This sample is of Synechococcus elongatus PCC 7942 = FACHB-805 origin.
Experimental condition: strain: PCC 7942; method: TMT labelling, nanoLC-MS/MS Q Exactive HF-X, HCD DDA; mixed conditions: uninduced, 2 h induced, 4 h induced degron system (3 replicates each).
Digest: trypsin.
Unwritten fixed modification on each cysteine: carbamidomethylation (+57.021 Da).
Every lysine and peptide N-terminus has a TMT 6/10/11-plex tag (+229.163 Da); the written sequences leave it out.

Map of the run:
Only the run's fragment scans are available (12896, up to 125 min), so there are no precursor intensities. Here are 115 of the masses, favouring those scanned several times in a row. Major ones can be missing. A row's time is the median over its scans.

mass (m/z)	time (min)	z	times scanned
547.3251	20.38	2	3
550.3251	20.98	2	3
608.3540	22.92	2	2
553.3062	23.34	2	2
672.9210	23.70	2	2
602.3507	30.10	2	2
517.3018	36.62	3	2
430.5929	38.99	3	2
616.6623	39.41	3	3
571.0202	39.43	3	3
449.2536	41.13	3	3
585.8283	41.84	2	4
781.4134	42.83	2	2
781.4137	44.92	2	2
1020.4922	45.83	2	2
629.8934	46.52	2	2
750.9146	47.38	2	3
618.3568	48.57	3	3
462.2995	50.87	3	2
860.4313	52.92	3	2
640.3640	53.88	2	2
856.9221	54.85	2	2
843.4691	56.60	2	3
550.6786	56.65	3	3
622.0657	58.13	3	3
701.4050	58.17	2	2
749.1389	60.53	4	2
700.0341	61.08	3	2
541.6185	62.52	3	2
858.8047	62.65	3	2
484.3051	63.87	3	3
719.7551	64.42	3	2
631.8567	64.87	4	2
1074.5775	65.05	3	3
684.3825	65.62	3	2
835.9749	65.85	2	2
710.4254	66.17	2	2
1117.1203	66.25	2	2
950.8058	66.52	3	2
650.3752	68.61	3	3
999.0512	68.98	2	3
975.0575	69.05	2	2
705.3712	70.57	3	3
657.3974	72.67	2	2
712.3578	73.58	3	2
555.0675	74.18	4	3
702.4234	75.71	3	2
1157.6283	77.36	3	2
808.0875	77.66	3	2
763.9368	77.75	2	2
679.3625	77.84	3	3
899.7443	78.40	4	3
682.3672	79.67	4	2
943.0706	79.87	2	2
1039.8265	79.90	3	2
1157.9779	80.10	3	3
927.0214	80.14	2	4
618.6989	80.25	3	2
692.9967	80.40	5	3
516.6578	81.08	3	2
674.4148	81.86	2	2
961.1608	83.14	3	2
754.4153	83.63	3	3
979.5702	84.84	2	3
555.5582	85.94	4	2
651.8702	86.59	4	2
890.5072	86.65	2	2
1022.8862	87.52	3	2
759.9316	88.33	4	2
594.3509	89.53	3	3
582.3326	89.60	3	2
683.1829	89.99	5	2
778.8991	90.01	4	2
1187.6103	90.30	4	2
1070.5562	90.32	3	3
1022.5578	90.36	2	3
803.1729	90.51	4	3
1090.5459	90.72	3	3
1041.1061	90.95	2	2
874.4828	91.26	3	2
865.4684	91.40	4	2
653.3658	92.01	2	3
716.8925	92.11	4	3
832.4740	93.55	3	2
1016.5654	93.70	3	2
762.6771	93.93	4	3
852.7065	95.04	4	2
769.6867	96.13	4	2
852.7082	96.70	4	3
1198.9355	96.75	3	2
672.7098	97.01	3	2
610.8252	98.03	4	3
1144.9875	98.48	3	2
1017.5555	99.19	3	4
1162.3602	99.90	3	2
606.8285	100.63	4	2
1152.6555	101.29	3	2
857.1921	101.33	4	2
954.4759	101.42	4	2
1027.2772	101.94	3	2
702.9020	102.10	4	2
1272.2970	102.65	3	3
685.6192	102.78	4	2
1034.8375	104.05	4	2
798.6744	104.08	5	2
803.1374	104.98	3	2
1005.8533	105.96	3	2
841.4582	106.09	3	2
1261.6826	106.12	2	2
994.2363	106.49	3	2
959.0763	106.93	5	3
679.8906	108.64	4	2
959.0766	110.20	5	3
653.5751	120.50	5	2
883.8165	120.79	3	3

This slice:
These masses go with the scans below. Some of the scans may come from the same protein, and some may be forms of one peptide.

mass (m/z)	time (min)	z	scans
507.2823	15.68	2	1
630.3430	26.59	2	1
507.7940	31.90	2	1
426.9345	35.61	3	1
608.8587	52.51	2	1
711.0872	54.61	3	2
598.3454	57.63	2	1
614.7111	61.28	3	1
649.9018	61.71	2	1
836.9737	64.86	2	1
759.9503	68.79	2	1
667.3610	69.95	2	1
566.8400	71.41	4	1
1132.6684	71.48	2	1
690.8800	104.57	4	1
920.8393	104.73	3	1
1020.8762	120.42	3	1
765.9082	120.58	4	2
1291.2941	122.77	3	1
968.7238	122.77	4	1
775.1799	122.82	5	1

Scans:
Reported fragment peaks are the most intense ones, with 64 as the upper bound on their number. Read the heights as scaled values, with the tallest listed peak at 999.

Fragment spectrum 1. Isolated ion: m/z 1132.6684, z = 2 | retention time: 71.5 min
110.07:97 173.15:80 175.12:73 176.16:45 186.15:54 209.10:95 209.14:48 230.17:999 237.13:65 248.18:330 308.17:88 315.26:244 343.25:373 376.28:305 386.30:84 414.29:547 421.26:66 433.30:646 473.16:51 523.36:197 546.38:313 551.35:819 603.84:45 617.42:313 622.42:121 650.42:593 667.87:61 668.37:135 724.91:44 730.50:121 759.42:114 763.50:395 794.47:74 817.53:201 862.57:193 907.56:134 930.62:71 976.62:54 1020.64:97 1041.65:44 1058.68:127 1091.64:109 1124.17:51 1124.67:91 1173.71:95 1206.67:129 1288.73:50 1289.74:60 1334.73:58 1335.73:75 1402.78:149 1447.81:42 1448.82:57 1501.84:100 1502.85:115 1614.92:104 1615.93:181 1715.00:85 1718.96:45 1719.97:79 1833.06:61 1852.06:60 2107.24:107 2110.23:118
Peptide: IAHVLVNDDQLSLAIGK, probability 99%
Source protein: Transcription termination/antitermination protein NusA (nusA, Q31LL7)
Marked peaks: 110.07 [imm. H], 209.10 [internal AH], 209.14 [internal HV-CO], 230.17 [intact tag], 237.13 [internal HV], 308.17 [internal AHV], 315.26 [a1], 343.25 [b1], 376.28 [y1], 386.30 [a2], 414.29 [b2], 421.26 [internal AHVL], 433.30 [y2], 473.16 [internal NDDQ], 523.36 [a3], 546.38 [y3], 551.35 [b3], 603.84 [b9++], 617.42 [y4], 622.42 [a4], 650.42 [b4], 667.87 [b10++], 730.50 [y5], 763.50 [b5], 817.53 [y6], 862.57 [b6], 930.62 [y7], 976.62 [b7], 1041.65 [y8-NH3], 1058.68 [y8], 1091.64 [b8], 1173.71 [y9], 1206.67 [b9], 1288.73 [y10], 1289.74 [y10 isotope], 1334.73 [b10], 1335.73 [b10 isotope], 1402.78 [y11], 1447.81 [b11], 1448.82 [b11 isotope], 1501.84 [y12], 1502.85 [y12 isotope], 1614.92 [y13], 1615.93 [y13 isotope], 1718.96 [b14], 1719.97 [b14 isotope], 1833.06 [y15-H2O]

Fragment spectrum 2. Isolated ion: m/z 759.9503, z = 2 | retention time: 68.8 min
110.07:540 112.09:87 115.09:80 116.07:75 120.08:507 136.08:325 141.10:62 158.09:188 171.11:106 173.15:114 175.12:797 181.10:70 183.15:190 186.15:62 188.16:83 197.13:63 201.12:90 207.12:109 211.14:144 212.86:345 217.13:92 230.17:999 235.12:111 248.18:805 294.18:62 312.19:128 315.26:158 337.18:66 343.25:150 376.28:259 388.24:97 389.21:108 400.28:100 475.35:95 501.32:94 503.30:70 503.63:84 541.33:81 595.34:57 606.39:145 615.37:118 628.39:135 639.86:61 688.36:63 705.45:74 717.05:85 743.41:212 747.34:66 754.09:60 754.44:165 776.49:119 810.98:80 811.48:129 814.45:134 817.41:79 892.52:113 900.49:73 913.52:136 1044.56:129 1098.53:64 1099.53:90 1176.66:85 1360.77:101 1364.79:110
Peptide: LGLDDAVMVK, probability 99%
Source protein: Probable nicotinate-nucleotide pyrophosphorylase [carboxylating] (Synpcc7942_0951, Q31PN8)
Marked peaks: 230.17 [intact tag], 315.26 [a1], 343.25 [b1], 376.28 [y1], 400.28 [b2], 475.35 [y2], 606.39 [y3], 628.39 [b4], 705.45 [y4], 743.41 [b5], 776.49 [y5], 814.45 [b6], 913.52 [b7], 1044.56 [b8], 1176.66 [y9]

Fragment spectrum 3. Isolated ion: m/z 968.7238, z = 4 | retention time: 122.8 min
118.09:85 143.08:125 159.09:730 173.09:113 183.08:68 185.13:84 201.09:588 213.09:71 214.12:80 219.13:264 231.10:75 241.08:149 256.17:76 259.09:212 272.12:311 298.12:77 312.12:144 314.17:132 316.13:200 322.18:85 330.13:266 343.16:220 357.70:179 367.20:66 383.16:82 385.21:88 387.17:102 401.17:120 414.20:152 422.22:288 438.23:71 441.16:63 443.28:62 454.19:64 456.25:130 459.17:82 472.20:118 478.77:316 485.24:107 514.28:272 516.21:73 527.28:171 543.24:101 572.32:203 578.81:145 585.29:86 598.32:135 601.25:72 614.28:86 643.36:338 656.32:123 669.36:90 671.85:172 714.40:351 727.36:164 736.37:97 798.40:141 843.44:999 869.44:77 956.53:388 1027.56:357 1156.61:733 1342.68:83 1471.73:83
Peptide: AAAEAAELAEWEAEEAALAAAEAAAELAAAEAEEETV, probability 90%
Source protein: Transcription termination/antitermination protein NusA (nusA, Q31LL7)
Marked peaks: 118.09 [y1], 159.09 [imm. W], 214.12 [internal AAA], 219.13 [y2], 256.17 [internal AAL], 272.12 [internal AAE], 312.12 [internal EAE-H2O], 314.17 [internal AEL], 330.13 [internal EAE], 343.16 [internal AAEA], 385.21 [internal AAEL], 387.17 [internal AEW], 401.17 [internal EAAE], 443.28 [b3], 459.17 [internal EAEE], 516.21 [internal AEWE], 572.32 [b4], 643.36 [b5], 714.40 [b6], 843.44 [b7], 956.53 [b8], 1027.56 [b9], 1156.61 [b10], 1342.68 [b11], 1471.73 [b12]

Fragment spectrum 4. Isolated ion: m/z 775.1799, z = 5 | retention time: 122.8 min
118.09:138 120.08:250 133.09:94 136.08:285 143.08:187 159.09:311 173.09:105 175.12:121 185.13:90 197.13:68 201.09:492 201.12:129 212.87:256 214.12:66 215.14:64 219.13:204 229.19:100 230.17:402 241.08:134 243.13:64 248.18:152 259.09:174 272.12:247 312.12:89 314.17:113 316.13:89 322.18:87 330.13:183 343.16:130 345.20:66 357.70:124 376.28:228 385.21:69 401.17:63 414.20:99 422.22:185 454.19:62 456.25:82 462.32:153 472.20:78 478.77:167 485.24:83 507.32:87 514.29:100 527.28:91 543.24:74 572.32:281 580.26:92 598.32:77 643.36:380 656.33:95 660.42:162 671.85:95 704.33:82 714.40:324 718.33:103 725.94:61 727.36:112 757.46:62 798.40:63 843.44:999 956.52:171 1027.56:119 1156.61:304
The same neutral mass as scan 3, at another charge and at about the same time. Shared peaks include that scan's b5, b6, b7, b8, b9, b10, y1 and y2.
Peptide: AAAEAAELAEWEAEEAALAAAEAAAELAAAEAEEETV, probability 90%
Source protein: Transcription termination/antitermination protein NusA (nusA, Q31LL7)
Marked peaks: 118.09 [y1], 159.09 [imm. W], 201.12 [y2-H2O], 214.12 [internal AAA], 219.13 [y2], 230.17 [intact tag], 272.12 [internal AAE], 312.12 [internal EAE-H2O], 314.17 [internal AEL], 330.13 [internal EAE], 343.16 [internal AAEA], 385.21 [internal AAEL], 401.17 [internal EAAE], 572.32 [b4], 643.36 [b5], 714.40 [b6], 843.44 [b7], 956.52 [b8], 1027.56 [b9], 1156.61 [b10]

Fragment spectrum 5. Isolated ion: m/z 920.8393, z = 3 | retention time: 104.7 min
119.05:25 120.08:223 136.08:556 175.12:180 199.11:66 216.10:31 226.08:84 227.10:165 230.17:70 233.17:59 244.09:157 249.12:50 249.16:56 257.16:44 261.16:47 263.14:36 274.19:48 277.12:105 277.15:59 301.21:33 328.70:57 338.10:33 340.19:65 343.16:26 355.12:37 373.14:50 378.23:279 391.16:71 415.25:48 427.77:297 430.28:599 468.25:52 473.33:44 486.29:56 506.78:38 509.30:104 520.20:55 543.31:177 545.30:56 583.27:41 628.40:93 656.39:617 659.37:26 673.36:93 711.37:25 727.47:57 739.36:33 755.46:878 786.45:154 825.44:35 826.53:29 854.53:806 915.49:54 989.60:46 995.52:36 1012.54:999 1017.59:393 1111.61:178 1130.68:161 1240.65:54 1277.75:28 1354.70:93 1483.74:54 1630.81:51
Peptide: ANAGLVVYLFENEVPEIQDGVVR, probability 90%
Source protein: Transcription termination/antitermination protein NusA (nusA, Q31LL7)
Marked peaks: 120.08 [imm. F], 136.08 [imm. Y], 175.12 [y1], 199.11 [internal PE-CO], 216.10 [internal EN-CO], 226.08 [internal EN-H2O], 227.10 [internal PE], 230.17 [intact tag], 233.17 [internal LF-CO], 244.09 [internal EN], 249.12 [internal FE-CO], 249.16 [internal YL-CO], 257.16 [y2-NH3], 261.16 [internal LF], 263.14 [internal VY], 274.19 [y2], 277.12 [internal FE], 277.15 [internal YL], 301.21 [b1], 340.19 [internal PEI], 343.16 [internal NEV], 355.12 [internal ENE-H2O], 373.14 [internal ENE], 391.16 [internal FEN], 415.25 [b2], 430.28 [y4], 468.25 [internal PEIQ], 486.29 [b3], 506.78 [y9++], 520.20 [internal FENE], 543.31 [b4], 545.30 [y5], 583.27 [internal PEIQD], 628.40 [a5], 656.39 [b5], 673.36 [y6], 727.47 [a6], 755.46 [b6], 786.45 [y7], 826.53 [a7], 854.53 [b7], 915.49 [y8], 989.60 [a8], 995.52 [y9-NH3], 1012.54 [y9], 1017.59 [b8], 1111.61 [y10], 1130.68 [b9], 1240.65 [y11], 1277.75 [b10], 1354.70 [y12], 1483.74 [y13], 1630.81 [y14]

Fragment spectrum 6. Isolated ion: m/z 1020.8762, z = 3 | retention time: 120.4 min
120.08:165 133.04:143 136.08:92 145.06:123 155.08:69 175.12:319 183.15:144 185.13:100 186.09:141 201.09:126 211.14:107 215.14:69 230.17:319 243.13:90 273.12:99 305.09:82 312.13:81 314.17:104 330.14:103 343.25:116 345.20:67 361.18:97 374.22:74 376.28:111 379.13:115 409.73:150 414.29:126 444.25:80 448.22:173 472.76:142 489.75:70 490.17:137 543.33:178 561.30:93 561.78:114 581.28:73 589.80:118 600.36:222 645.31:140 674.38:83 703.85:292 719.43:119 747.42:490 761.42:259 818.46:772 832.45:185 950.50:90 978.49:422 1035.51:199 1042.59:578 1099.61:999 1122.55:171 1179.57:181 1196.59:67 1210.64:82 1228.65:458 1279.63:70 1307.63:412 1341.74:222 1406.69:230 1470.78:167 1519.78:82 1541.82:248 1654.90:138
Peptide: LAEGFACGSGQVIAELEGPLASLLSGER, probability 90%
Source protein: Probable nicotinate-nucleotide pyrophosphorylase [carboxylating] (Synpcc7942_0951, Q31PN8)
Marked peaks: 120.08 [imm. F], 133.04 [imm. C(cam)], 145.06 [internal GS], 155.08 [internal GP], 175.12 [y1], 183.15 [internal PL-CO], 185.13 [internal IA], 186.09 [internal GQ], 201.09 [internal AE], 211.14 [internal PL], 215.14 [internal EL-CO], 230.17 [intact tag], 243.13 [internal EL], 273.12 [internal SGQ], 305.09 [internal CGS], 314.17 [internal IAE], 330.14 [internal GSGQ], 343.25 [b1], 361.18 [y3], 414.29 [b2], 448.22 [y4], 543.33 [b3], 561.30 [y5], 600.36 [b4], 674.38 [y6], 719.43 [a5], 747.42 [b5], 761.42 [y7], 818.46 [b6], 832.45 [y8], 950.50 [a7], 978.49 [b7], 1035.51 [b8], 1042.59 [y10], 1099.61 [y11], 1122.55 [b9], 1179.57 [b10], 1210.64 [y12-H2O], 1228.65 [y12], 1279.63 [a11], 1307.63 [b11], 1341.74 [y13], 1406.69 [b12], 1470.78 [y14], 1519.78 [b13], 1541.82 [y15], 1654.90 [y16]

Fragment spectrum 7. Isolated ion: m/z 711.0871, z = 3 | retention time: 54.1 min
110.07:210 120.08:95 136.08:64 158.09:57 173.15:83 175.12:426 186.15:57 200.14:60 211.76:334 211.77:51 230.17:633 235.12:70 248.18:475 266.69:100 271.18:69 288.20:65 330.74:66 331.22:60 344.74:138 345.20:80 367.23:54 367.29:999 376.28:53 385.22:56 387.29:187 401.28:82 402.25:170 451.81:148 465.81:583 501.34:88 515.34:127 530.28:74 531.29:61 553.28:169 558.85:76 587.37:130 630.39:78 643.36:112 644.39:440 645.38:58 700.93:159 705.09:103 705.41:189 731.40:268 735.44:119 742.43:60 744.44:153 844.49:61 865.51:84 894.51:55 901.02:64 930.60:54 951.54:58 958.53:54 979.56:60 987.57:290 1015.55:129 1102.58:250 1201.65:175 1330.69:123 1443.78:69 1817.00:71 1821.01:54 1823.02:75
Peptide: TKIEVSGNISLENIR, probability 99%
Source protein: Probable nicotinate-nucleotide pyrophosphorylase [carboxylating] (Synpcc7942_0951, Q31PN8)
Marked peaks: 158.09 [y1-NH3], 175.12 [y1], 230.17 [intact tag], 271.18 [y2-NH3], 288.20 [y2], 331.22 [b1], 344.74 [b2++], 385.22 [y3-NH3], 401.28 [b3++], 402.25 [y3], 465.81 [b4++], 515.34 [b5++], 531.29 [y4], 558.85 [b6++], 587.37 [b7++], 644.39 [b8++], 700.93 [b9++], 705.09 [precursor-H2O+++], 705.41 [precursor-NH3+++], 731.40 [y6], 735.44 [b10-H2O++], 744.44 [b10++], 844.49 [y7], 865.51 [b12++], 901.02 [y14++], 930.60 [b4], 958.53 [y8], 1015.55 [y9], 1102.58 [y10], 1201.65 [y11], 1330.69 [y12], 1443.78 [y13]

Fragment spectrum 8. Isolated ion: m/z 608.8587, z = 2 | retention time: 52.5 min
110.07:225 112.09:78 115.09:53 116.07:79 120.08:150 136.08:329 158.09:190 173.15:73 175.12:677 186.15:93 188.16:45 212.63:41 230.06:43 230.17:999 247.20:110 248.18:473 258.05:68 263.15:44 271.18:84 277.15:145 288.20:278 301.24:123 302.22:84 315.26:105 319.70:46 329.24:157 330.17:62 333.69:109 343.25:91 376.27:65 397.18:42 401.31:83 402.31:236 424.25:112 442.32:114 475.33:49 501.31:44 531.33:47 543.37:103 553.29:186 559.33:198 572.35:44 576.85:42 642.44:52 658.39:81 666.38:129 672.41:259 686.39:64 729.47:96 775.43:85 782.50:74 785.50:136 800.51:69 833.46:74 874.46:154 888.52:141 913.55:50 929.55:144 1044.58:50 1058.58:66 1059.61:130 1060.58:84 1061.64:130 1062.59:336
Peptide: ISELIQER, probability 99%
Source protein: Transcription termination/antitermination protein NusA (nusA, Q31LL7)
Marked peaks: 112.09 [imm. R-NH3], 158.09 [y1-NH3], 175.12 [y1], 230.17 [intact tag], 315.26 [a1], 330.17 [internal SEL], 343.25 [b1], 531.33 [a3], 559.33 [b3], 658.39 [y5], 672.41 [b4], 785.50 [b5], 874.46 [y7], 913.55 [b6]
Probably co-isolated: VITVSAELR [z=2] - 288.20 [y2], 442.32 [b2], 543.37 [b3], 642.44 [b4], 729.47 [b5], 775.43 [y7], 800.51 [b6], 888.52 [y8], 929.55 [b7]

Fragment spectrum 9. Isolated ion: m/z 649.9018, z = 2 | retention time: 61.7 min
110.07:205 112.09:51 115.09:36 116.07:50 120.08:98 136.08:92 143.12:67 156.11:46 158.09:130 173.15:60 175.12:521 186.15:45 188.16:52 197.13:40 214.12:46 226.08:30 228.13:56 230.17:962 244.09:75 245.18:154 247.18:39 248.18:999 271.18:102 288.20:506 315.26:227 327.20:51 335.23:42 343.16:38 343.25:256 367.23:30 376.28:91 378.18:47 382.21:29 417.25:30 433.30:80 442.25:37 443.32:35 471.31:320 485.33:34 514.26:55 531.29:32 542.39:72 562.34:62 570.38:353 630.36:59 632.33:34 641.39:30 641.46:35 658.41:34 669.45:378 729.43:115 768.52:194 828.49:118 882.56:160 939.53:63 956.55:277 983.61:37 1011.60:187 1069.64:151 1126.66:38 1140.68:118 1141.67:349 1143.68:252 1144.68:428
Peptide: IQVVVNELR, probability 99%
Source protein: Transcription termination/antitermination protein NusA (nusA, Q31LL7)
Marked peaks: 112.09 [imm. R-NH3], 158.09 [y1-NH3], 175.12 [y1], 214.12 [internal VN], 226.08 [internal NE-H2O], 228.13 [internal QV], 230.17 [intact tag], 244.09 [internal NE], 271.18 [y2-NH3], 288.20 [y2], 315.26 [a1], 327.20 [internal QVV], 343.16 [internal VNE], 343.25 [b1], 417.25 [y3], 443.32 [a2], 471.31 [b2], 514.26 [y4-NH3], 531.29 [y4], 542.39 [a3], 570.38 [b3], 630.36 [y5], 641.39 [precursor-NH3++], 641.46 [a4], 669.45 [b4], 729.43 [y6], 768.52 [b5], 828.49 [y7], 882.56 [b6], 939.53 [y8-NH3], 956.55 [y8], 983.61 [a7], 1011.60 [b7]

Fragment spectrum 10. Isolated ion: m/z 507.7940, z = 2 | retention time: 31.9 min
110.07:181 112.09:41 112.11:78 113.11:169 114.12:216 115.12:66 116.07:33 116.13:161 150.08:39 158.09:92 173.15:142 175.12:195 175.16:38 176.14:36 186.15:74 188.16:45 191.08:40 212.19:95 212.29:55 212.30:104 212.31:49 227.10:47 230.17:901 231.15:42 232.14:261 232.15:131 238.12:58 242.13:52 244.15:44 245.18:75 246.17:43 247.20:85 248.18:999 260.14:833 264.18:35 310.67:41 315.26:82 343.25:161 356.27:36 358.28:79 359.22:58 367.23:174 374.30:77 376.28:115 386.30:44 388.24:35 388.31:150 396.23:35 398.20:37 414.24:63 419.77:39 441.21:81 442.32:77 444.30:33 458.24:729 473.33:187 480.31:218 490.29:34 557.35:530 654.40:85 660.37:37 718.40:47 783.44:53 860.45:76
Peptide: LVDPEGR, probability 99%
Source protein: Transcription termination/antitermination protein NusA (nusA, Q31LL7)
Marked peaks: 112.09 [imm. R-NH3], 158.09 [y1-NH3], 175.12 [y1], 230.17 [intact tag], 232.14 [y2], 315.26 [a1], 343.25 [b1], 441.21 [y4-NH3], 442.32 [b2], 458.24 [y4], 557.35 [b3], 654.40 [b4], 783.44 [b5]

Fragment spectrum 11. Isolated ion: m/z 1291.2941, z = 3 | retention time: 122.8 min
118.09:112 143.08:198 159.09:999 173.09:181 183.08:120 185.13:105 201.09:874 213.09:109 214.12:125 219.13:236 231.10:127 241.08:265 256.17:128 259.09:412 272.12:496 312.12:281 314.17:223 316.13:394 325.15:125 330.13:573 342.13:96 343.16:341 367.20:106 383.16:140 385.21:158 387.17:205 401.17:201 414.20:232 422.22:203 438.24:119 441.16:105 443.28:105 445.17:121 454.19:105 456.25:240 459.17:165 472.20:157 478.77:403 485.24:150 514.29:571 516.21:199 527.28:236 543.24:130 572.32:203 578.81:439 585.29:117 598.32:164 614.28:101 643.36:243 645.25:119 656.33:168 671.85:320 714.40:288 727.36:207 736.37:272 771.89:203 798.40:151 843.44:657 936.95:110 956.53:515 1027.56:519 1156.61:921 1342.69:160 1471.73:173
The same neutral mass as scan 4, in a different charge state and at about the same time. Recurring here: that scan's b5, b6, b7, b8, b9, b10, y1 and y2.
Peptide: AAAEAAELAEWEAEEAALAAAEAAAELAAAEAEEETV, probability 90%
Source protein: Transcription termination/antitermination protein NusA (nusA, Q31LL7)
Marked peaks: 118.09 [y1], 159.09 [imm. W], 214.12 [internal AAA], 219.13 [y2], 256.17 [internal AAL], 272.12 [internal AAE], 312.12 [internal EAE-H2O], 314.17 [internal AEL], 330.13 [internal EAE], 343.16 [internal AAEA], 385.21 [internal AAEL], 387.17 [internal AEW], 401.17 [internal EAAE], 443.28 [b3], 445.17 [internal EWE], 459.17 [internal EAEE], 516.21 [internal AEWE], 572.32 [b4], 643.36 [b5], 714.40 [b6], 843.44 [b7], 956.53 [b8], 1027.56 [b9], 1156.61 [b10], 1342.69 [b11], 1471.73 [b12]

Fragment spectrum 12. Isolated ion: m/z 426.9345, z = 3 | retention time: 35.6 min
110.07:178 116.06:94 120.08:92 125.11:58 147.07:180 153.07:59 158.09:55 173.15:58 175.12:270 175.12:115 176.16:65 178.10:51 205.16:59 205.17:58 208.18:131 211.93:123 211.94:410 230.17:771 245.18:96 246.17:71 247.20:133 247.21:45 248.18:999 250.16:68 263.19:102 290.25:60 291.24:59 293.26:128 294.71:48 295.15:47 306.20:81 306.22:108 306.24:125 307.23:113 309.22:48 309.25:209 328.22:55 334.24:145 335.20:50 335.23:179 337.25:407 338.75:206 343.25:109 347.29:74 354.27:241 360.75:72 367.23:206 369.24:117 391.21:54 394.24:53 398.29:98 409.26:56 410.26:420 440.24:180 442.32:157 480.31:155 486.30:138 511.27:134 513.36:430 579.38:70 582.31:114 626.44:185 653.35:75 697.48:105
Peptide: LVAIAAAGAHR, probability 99%
Source protein: NADPH-dependent FMN reductase-like domain-containing protein (Synpcc7942_0543, Q31QU4)
Marked peaks: 110.07 [imm. H], 158.09 [y1-NH3], 175.12 [y1], 230.17 [intact tag], 295.15 [y2-NH3], 343.25 [b1], 440.24 [y4], 442.32 [b2], 511.27 [y5], 513.36 [b3], 582.31 [y6], 626.44 [b4], 653.35 [y7], 697.48 [b5]

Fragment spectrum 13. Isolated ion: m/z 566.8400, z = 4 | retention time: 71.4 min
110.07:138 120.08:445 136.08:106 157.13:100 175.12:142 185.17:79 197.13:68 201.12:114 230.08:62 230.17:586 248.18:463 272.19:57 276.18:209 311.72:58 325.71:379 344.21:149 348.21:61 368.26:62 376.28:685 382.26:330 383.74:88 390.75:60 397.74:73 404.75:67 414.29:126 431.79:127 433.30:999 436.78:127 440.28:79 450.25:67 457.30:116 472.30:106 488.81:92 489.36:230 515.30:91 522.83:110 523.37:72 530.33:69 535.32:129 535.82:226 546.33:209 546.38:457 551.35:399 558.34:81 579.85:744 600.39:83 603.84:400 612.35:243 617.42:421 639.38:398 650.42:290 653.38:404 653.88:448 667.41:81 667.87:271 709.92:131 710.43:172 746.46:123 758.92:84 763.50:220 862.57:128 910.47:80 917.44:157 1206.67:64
Same neutral mass as scan 1, at another charge and at about the same time. The peaks in common include scan 1's b6, b9, b9++, b10++, y1, y2, y3 and y4.
Peptide: IAHVLVNDDQLSLAIGK, probability 99%
Source protein: Transcription termination/antitermination protein NusA (nusA, Q31LL7)
Marked peaks: 110.07 [imm. H], 201.12 [internal LS], 230.08 [internal ND], 230.17 [intact tag], 276.18 [b3++], 325.71 [b4++], 376.28 [y1], 382.26 [b5++], 414.29 [b2], 431.79 [b6++], 433.30 [y2], 457.30 [y7-NH3++], 488.81 [b7++], 546.33 [b8++], 546.38 [y3], 551.35 [b3], 600.39 [y4-NH3], 603.84 [b9++], 617.42 [y4], 650.42 [b4], 667.87 [b10++], 758.92 [b12-H2O++], 763.50 [b5], 862.57 [b6], 1206.67 [b9]

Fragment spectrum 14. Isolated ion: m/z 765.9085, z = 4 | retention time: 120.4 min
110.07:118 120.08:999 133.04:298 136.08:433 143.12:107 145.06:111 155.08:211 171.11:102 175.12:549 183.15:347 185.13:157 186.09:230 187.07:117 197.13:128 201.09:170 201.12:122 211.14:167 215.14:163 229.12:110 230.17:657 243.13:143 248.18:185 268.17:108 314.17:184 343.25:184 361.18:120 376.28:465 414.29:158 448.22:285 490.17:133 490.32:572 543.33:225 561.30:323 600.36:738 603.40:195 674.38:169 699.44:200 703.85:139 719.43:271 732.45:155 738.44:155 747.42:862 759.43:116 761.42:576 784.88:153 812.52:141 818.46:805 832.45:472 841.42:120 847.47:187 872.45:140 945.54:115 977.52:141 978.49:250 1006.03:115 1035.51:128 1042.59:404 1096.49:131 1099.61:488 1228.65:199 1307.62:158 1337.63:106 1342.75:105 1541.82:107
Same neutral mass as scan 6, in a different charge state and at about the same time. Recurring here: scan 6's y5, y6, y7, y8, y10, y11, y12 and y15.
Peptide: LAEGFACGSGQVIAELEGPLASLLSGER, probability 99%
Source protein: Probable nicotinate-nucleotide pyrophosphorylase [carboxylating] (Synpcc7942_0951, Q31PN8)
Marked peaks: 120.08 [imm. F], 133.04 [imm. C(cam)], 145.06 [internal GS], 155.08 [internal GP], 175.12 [y1], 183.15 [internal PL-CO], 185.13 [internal IA], 186.09 [internal GQ], 187.07 [internal EG], 201.09 [internal AE], 201.12 [internal SL], 211.14 [internal PL], 215.14 [internal EL-CO], 230.17 [intact tag], 243.13 [internal EL], 268.17 [internal GPL], 314.17 [internal IAE], 343.25 [b1], 361.18 [y3], 414.29 [b2], 448.22 [y4], 543.33 [b3], 561.30 [y5], 600.36 [b4], 674.38 [y6], 719.43 [a5], 747.42 [b5], 761.42 [y7], 818.46 [b6], 832.45 [y8], 945.54 [y9], 978.49 [b7], 1035.51 [b8], 1042.59 [y10], 1099.61 [y11], 1228.65 [y12], 1307.62 [b11], 1541.82 [y15]

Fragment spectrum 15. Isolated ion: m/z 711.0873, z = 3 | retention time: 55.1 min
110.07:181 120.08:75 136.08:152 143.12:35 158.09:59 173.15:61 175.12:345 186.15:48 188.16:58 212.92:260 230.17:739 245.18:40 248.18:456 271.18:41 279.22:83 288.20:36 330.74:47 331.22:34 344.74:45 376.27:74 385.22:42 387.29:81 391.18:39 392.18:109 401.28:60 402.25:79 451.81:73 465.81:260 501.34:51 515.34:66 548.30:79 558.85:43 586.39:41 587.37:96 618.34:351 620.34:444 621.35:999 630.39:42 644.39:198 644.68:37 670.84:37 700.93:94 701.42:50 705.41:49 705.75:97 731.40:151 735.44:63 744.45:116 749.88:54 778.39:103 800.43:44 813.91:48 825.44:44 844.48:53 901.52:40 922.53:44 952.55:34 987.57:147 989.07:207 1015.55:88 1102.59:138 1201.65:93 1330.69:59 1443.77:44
Same precursor as scan 7. The peaks in common include scan 7's y3, y6, y7, y9, y10, y11, y12 and y13.
Peptide: TKIEVSGNISLENIR, probability 99%
Source protein: Probable nicotinate-nucleotide pyrophosphorylase [carboxylating] (Synpcc7942_0951, Q31PN8)
Marked peaks: 158.09 [y1-NH3], 175.12 [y1], 230.17 [intact tag], 271.18 [y2-NH3], 288.20 [y2], 331.22 [b1], 344.74 [b2++], 385.22 [y3-NH3], 401.28 [b3++], 402.25 [y3], 465.81 [b4++], 515.34 [b5++], 558.85 [b6++], 587.37 [b7++], 644.39 [b8++], 700.93 [b9++], 705.41 [precursor-NH3+++], 705.75 [precursor-NH3+++ isotope], 731.40 [y6], 735.44 [b10-H2O++], 744.45 [b10++], 844.48 [y7], 922.53 [b13++], 1015.55 [y9], 1102.59 [y10], 1201.65 [y11], 1330.69 [y12], 1443.77 [y13]

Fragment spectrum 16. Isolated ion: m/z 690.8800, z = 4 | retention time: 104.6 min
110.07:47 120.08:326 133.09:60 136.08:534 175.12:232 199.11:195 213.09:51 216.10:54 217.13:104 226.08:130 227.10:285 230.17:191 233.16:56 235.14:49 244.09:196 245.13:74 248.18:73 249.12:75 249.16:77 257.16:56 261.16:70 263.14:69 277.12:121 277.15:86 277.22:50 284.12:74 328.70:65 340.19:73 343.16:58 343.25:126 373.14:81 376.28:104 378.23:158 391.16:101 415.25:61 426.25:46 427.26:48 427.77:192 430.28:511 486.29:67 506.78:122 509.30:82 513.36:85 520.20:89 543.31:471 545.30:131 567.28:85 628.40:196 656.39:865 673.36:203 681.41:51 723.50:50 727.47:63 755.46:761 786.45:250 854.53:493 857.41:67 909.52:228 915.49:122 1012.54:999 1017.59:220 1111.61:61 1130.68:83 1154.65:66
The same neutral mass as scan 5, at another charge and at about the same time. The peaks in common include that scan's y4, y5, y6, y7, y8, y9, y9++ and y10.
Peptide: ANAGLVVYLFENEVPEIQDGVVR, probability 99%
Source protein: Transcription termination/antitermination protein NusA (nusA, Q31LL7)
Marked peaks: 120.08 [imm. F], 136.08 [imm. Y], 175.12 [y1], 199.11 [internal PE-CO], 216.10 [internal EN-CO], 226.08 [internal EN-H2O], 227.10 [internal PE], 230.17 [intact tag], 233.16 [internal LF-CO], 235.14 [internal VY-CO], 244.09 [internal EN], 249.12 [internal FE-CO], 249.16 [internal YL-CO], 257.16 [y2-NH3], 261.16 [internal LF], 263.14 [internal VY], 277.12 [internal FE], 277.15 [internal YL], 340.19 [internal PEI], 343.16 [internal NEV], 373.14 [internal ENE], 391.16 [internal FEN], 415.25 [b2], 430.28 [y4], 486.29 [b3], 506.78 [y9++], 520.20 [internal FENE], 543.31 [b4], 545.30 [y5], 628.40 [a5], 656.39 [b5], 673.36 [y6], 727.47 [a6], 755.46 [b6], 786.45 [y7], 854.53 [b7], 915.49 [y8], 1012.54 [y9], 1017.59 [b8], 1111.61 [y10], 1130.68 [b9]

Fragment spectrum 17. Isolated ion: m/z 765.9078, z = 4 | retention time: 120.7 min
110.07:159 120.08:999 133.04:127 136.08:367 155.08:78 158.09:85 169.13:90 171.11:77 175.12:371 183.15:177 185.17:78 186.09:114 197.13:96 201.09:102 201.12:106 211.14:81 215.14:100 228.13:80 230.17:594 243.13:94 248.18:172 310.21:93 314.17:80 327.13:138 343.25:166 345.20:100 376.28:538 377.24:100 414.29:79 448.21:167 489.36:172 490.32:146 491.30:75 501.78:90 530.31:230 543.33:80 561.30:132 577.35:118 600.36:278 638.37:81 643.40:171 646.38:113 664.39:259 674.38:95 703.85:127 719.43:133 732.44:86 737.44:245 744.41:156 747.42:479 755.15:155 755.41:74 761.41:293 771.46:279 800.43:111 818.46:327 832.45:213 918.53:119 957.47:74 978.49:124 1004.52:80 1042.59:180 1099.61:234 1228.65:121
Same precursor as scan 14 and at about the same time. Recurring here: that scan's y4, y5, y6, y7, y8, y10, y11 and y12.
Peptide: LAEGFACGSGQVIAELEGPLASLLSGER, probability 99%
Source protein: Probable nicotinate-nucleotide pyrophosphorylase [carboxylating] (Synpcc7942_0951, Q31PN8)
Marked peaks: 120.08 [imm. F], 133.04 [imm. C(cam)], 158.09 [y1-NH3], 175.12 [y1], 230.17 [intact tag], 314.17 [internal IAE], 343.25 [b1], 414.29 [b2], 448.21 [y4], 543.33 [b3], 561.30 [y5], 600.36 [b4], 674.38 [y6], 719.43 [a5], 747.42 [b5], 761.41 [y7], 818.46 [b6], 832.45 [y8], 978.49 [b7], 1042.59 [y10], 1099.61 [y11], 1228.65 [y12]

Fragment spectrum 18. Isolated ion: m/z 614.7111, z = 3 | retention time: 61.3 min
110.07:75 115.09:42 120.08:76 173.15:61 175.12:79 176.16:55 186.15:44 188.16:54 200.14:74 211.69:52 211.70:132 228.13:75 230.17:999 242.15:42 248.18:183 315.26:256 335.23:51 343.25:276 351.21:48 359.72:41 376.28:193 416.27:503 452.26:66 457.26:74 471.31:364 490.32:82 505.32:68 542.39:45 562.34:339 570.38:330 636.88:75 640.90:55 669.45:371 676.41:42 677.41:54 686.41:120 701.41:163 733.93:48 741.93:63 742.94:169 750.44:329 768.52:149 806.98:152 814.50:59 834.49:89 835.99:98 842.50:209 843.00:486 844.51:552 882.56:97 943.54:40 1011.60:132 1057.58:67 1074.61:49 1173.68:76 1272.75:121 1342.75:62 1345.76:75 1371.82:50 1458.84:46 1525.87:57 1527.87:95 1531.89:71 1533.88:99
Against scan 9, this peptide measures about 543.32 Da heavier. Recurring here: scan 9's b1, b2, b3, b4, b5, b6 and b7. Moved by the same mass: that scan's y4 to 1074.61 (y7 here), y5 to 1173.68 (y8 here), y6 to 1272.75 (y9 here), y7 to 1371.82 (y10 here).
Peptide: IQVVVNELRGEK, probability 99%
Source protein: Transcription termination/antitermination protein NusA (nusA, Q31LL7)
Marked peaks: 200.14 [internal QV-CO], 228.13 [internal QV], 230.17 [intact tag], 315.26 [a1], 343.25 [b1], 351.21 [y4-NH3++], 359.72 [y4++], 376.28 [y1], 416.27 [y5++], 471.31 [b2], 505.32 [y2], 542.39 [a3], 562.34 [y3], 570.38 [b3], 636.88 [y9++], 640.90 [b9++], 669.45 [b4], 677.41 [y10-H2O++], 686.41 [y10++], 701.41 [y4-NH3], 733.93 [b11++], 741.93 [y11-NH3++], 750.44 [y11++], 768.52 [b5], 814.50 [y5-NH3], 882.56 [b6], 943.54 [y6-NH3], 1011.60 [b7], 1057.58 [y7-NH3], 1074.61 [y7], 1173.68 [y8], 1272.75 [y9], 1371.82 [y10]

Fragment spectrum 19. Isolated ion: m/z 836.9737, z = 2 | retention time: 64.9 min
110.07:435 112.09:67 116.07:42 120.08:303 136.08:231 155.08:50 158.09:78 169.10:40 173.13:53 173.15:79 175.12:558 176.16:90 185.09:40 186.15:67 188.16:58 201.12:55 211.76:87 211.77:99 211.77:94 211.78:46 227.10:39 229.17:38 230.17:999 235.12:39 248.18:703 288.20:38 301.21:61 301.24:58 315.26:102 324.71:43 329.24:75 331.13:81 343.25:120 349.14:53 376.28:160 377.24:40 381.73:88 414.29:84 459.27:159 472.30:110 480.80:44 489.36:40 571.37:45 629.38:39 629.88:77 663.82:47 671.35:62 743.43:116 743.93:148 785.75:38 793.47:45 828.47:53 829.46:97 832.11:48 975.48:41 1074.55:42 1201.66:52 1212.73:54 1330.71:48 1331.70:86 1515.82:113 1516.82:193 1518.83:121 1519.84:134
Against scan 7, this peptide measures about 458.31 Da lighter. Shared peaks include that scan's y1, y2, y11 and y12. Moved by the same mass: scan 7's b4 to 472.30 (b2 here).
Peptide: IEVSGNISLENIR, probability 99%
Source protein: Probable nicotinate-nucleotide pyrophosphorylase [carboxylating] (Synpcc7942_0951, Q31PN8)
Marked peaks: 112.09 [imm. R-NH3], 158.09 [y1-NH3], 175.12 [y1], 230.17 [intact tag], 288.20 [y2], 315.26 [a1], 343.25 [b1], 472.30 [b2], 571.37 [b3], 829.46 [b6], 1201.66 [y11], 1330.71 [y12]

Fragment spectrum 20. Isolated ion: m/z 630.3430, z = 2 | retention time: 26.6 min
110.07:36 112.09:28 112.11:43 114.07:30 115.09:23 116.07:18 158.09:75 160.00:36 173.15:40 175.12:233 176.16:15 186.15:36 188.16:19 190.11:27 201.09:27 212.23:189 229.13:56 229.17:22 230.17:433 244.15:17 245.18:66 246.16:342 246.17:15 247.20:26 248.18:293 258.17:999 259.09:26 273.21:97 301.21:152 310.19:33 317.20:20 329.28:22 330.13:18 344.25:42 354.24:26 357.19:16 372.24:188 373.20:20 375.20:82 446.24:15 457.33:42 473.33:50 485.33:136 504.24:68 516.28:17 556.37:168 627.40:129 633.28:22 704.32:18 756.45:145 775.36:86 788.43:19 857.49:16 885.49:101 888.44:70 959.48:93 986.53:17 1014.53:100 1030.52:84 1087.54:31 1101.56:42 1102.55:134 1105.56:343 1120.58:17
Peptide: AAIAAEEEAR, probability 99%
Source protein: Transcription termination/antitermination protein NusA (nusA, Q31LL7)
Marked peaks: 112.09 [imm. R-NH3], 158.09 [y1-NH3], 175.12 [y1], 201.09 [internal AE], 229.13 [y2-NH3], 230.17 [intact tag], 246.16 [y2], 259.09 [internal EE], 273.21 [a1], 301.21 [b1], 330.13 [internal AEE], 344.25 [a2], 357.19 [y3-H2O], 372.24 [b2], 375.20 [y3], 457.33 [a3], 485.33 [b3], 504.24 [y4], 556.37 [b4], 627.40 [b5], 633.28 [y5], 704.32 [y6], 756.45 [b6], 775.36 [y7], 857.49 [a7], 885.49 [b7], 888.44 [y8], 959.48 [y9], 986.53 [a8], 1014.53 [b8]

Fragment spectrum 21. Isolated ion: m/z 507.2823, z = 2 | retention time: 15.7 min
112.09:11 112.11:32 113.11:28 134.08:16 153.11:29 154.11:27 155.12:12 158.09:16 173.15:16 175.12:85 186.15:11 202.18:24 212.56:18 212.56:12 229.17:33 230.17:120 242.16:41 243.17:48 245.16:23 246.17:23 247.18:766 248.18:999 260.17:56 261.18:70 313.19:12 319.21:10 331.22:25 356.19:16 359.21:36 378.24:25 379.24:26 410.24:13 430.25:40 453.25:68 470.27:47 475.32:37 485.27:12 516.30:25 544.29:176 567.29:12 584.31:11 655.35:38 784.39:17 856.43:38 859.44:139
Peptide: EANPPTR, probability 99%
Source protein: Transcription termination/antitermination protein NusA (nusA, Q31LL7)
Marked peaks: 112.09 [imm. R-NH3], 158.09 [y1-NH3], 175.12 [y1], 230.17 [intact tag], 331.22 [a1], 356.19 [y3-NH3], 359.21 [b1], 430.25 [b2], 453.25 [y4-NH3], 470.27 [y4], 516.30 [a3], 544.29 [b3], 567.29 [y5-NH3], 584.31 [y5], 655.35 [y6]

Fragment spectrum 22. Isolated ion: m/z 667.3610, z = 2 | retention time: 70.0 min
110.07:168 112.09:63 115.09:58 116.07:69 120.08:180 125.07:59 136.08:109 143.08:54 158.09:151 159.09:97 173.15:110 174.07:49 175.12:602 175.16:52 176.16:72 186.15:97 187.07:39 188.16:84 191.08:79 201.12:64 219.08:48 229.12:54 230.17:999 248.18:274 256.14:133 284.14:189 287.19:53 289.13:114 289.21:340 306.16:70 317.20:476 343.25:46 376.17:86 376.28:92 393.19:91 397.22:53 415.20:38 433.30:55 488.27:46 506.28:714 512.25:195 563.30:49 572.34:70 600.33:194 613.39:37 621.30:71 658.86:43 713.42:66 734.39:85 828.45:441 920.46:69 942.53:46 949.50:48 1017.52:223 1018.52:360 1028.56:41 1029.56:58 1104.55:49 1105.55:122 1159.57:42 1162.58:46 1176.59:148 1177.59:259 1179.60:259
Peptide: SPWLDISMR, probability 99%
Source protein: Probable nicotinate-nucleotide pyrophosphorylase [carboxylating] (Synpcc7942_0951, Q31PN8)
Marked peaks: 112.09 [imm. R-NH3], 158.09 [y1-NH3], 159.09 [imm. W], 175.12 [y1], 191.08 [internal SM-CO], 201.12 [internal IS], 219.08 [internal SM], 229.12 [internal LD], 230.17 [intact tag], 256.14 [internal PW-CO], 284.14 [internal PW], 289.13 [y2-NH3], 289.21 [a1], 306.16 [y2], 317.20 [b1], 376.17 [y3-NH3], 393.19 [y3], 397.22 [internal PWL], 415.20 [internal WLD], 488.27 [y4-H2O], 506.28 [y4], 512.25 [internal PWLD], 572.34 [a3], 600.33 [b3], 621.30 [y5], 713.42 [b4], 734.39 [y6], 828.45 [b5], 920.46 [y7], 1017.52 [y8], 1028.56 [b7]

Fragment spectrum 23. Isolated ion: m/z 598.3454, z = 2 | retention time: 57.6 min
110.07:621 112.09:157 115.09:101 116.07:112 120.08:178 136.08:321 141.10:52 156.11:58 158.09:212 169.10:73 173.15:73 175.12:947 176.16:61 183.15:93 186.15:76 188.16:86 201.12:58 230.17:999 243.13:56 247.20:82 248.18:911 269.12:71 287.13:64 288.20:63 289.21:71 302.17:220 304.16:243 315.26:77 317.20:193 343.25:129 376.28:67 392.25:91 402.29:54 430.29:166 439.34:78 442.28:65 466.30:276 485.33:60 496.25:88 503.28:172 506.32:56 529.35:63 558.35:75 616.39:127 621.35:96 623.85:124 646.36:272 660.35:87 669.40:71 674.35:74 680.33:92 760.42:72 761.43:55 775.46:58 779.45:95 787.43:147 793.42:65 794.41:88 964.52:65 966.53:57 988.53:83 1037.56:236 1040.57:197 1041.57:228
Peptide: SLVSYLER, probability 99%
Source protein: NADPH-dependent FMN reductase-like domain-containing protein (Synpcc7942_0543, Q31QU4)
Marked peaks: 112.09 [imm. R-NH3], 136.08 [imm. Y], 158.09 [y1-NH3], 175.12 [y1], 230.17 [intact tag], 287.13 [y2-NH3], 289.21 [a1], 304.16 [y2], 317.20 [b1], 402.29 [a2], 430.29 [b2], 529.35 [b3], 616.39 [b4], 761.43 [b5-H2O], 779.45 [b5]

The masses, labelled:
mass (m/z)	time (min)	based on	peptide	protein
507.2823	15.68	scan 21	EANPPTR	nusA
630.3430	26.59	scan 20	AAIAAEEEAR	nusA
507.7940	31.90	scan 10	LVDPEGR	nusA
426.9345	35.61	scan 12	LVAIAAAGAHR	NADPH-dependent FMN reductase-like domain-containing protein (Q31QU4)
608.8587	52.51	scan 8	ISELIQER	nusA
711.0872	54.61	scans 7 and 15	TKIEVSGNISLENIR	Probable nicotinate-nucleotide pyrophosphorylase [carboxylating] (Q31PN8)
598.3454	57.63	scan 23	SLVSYLER	NADPH-dependent FMN reductase-like domain-containing protein (Q31QU4)
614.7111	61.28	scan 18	IQVVVNELRGEK	nusA
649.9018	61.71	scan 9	IQVVVNELR	nusA
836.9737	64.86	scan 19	IEVSGNISLENIR	Probable nicotinate-nucleotide pyrophosphorylase [carboxylating] (Q31PN8)
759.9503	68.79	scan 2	LGLDDAVMVK	Probable nicotinate-nucleotide pyrophosphorylase [carboxylating] (Q31PN8)
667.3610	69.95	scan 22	SPWLDISMR	Probable nicotinate-nucleotide pyrophosphorylase [carboxylating] (Q31PN8)
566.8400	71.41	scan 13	IAHVLVNDDQLSLAIGK	nusA
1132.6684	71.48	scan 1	IAHVLVNDDQLSLAIGK	nusA
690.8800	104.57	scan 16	ANAGLVVYLFENEVPEIQDGVVR	nusA
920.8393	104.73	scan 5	ANAGLVVYLFENEVPEIQDGVVR	nusA
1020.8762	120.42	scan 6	LAEGFACGSGQVIAELEGPLASLLSGER	Probable nicotinate-nucleotide pyrophosphorylase [carboxylating] (Q31PN8)
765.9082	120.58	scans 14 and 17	LAEGFACGSGQVIAELEGPLASLLSGER	Probable nicotinate-nucleotide pyrophosphorylase [carboxylating] (Q31PN8)
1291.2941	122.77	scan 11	AAAEAAELAEWEAEEAALAAAEAAAELAAAEAEEETV	nusA
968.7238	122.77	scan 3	AAAEAAELAEWEAEEAALAAAEAAAELAAAEAEEETV	nusA
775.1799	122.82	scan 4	AAAEAAELAEWEAEEAALAAAEAAAELAAAEAEEETV	nusA

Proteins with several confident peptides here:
- Scans 1, 3, 4, 5, 8, 9, 10, 11, 13, 16, 18, 20 and 21: 9 peptides of Transcription termination/antitermination protein NusA (nusA, Q31LL7). These scans cover residues 223-245, 252-258, 289-300, 328-351, 384-391 and 395-441 of its 441 residues.
- Scans 2, 6, 7, 14, 15, 17, 19 and 22: 5 peptides of Probable nicotinate-nucleotide pyrophosphorylase [carboxylating] (Synpcc7942_0951, Q31PN8). These scans cover residues 72-99, 157-166, 239-253 and 272-280 of its 282 residues.
- Scans 12 and 23: 2 peptides of NADPH-dependent FMN reductase-like domain-containing protein (Synpcc7942_0543, Q31QU4). These scans cover residues 20-30 and 179-186 of its 187 residues.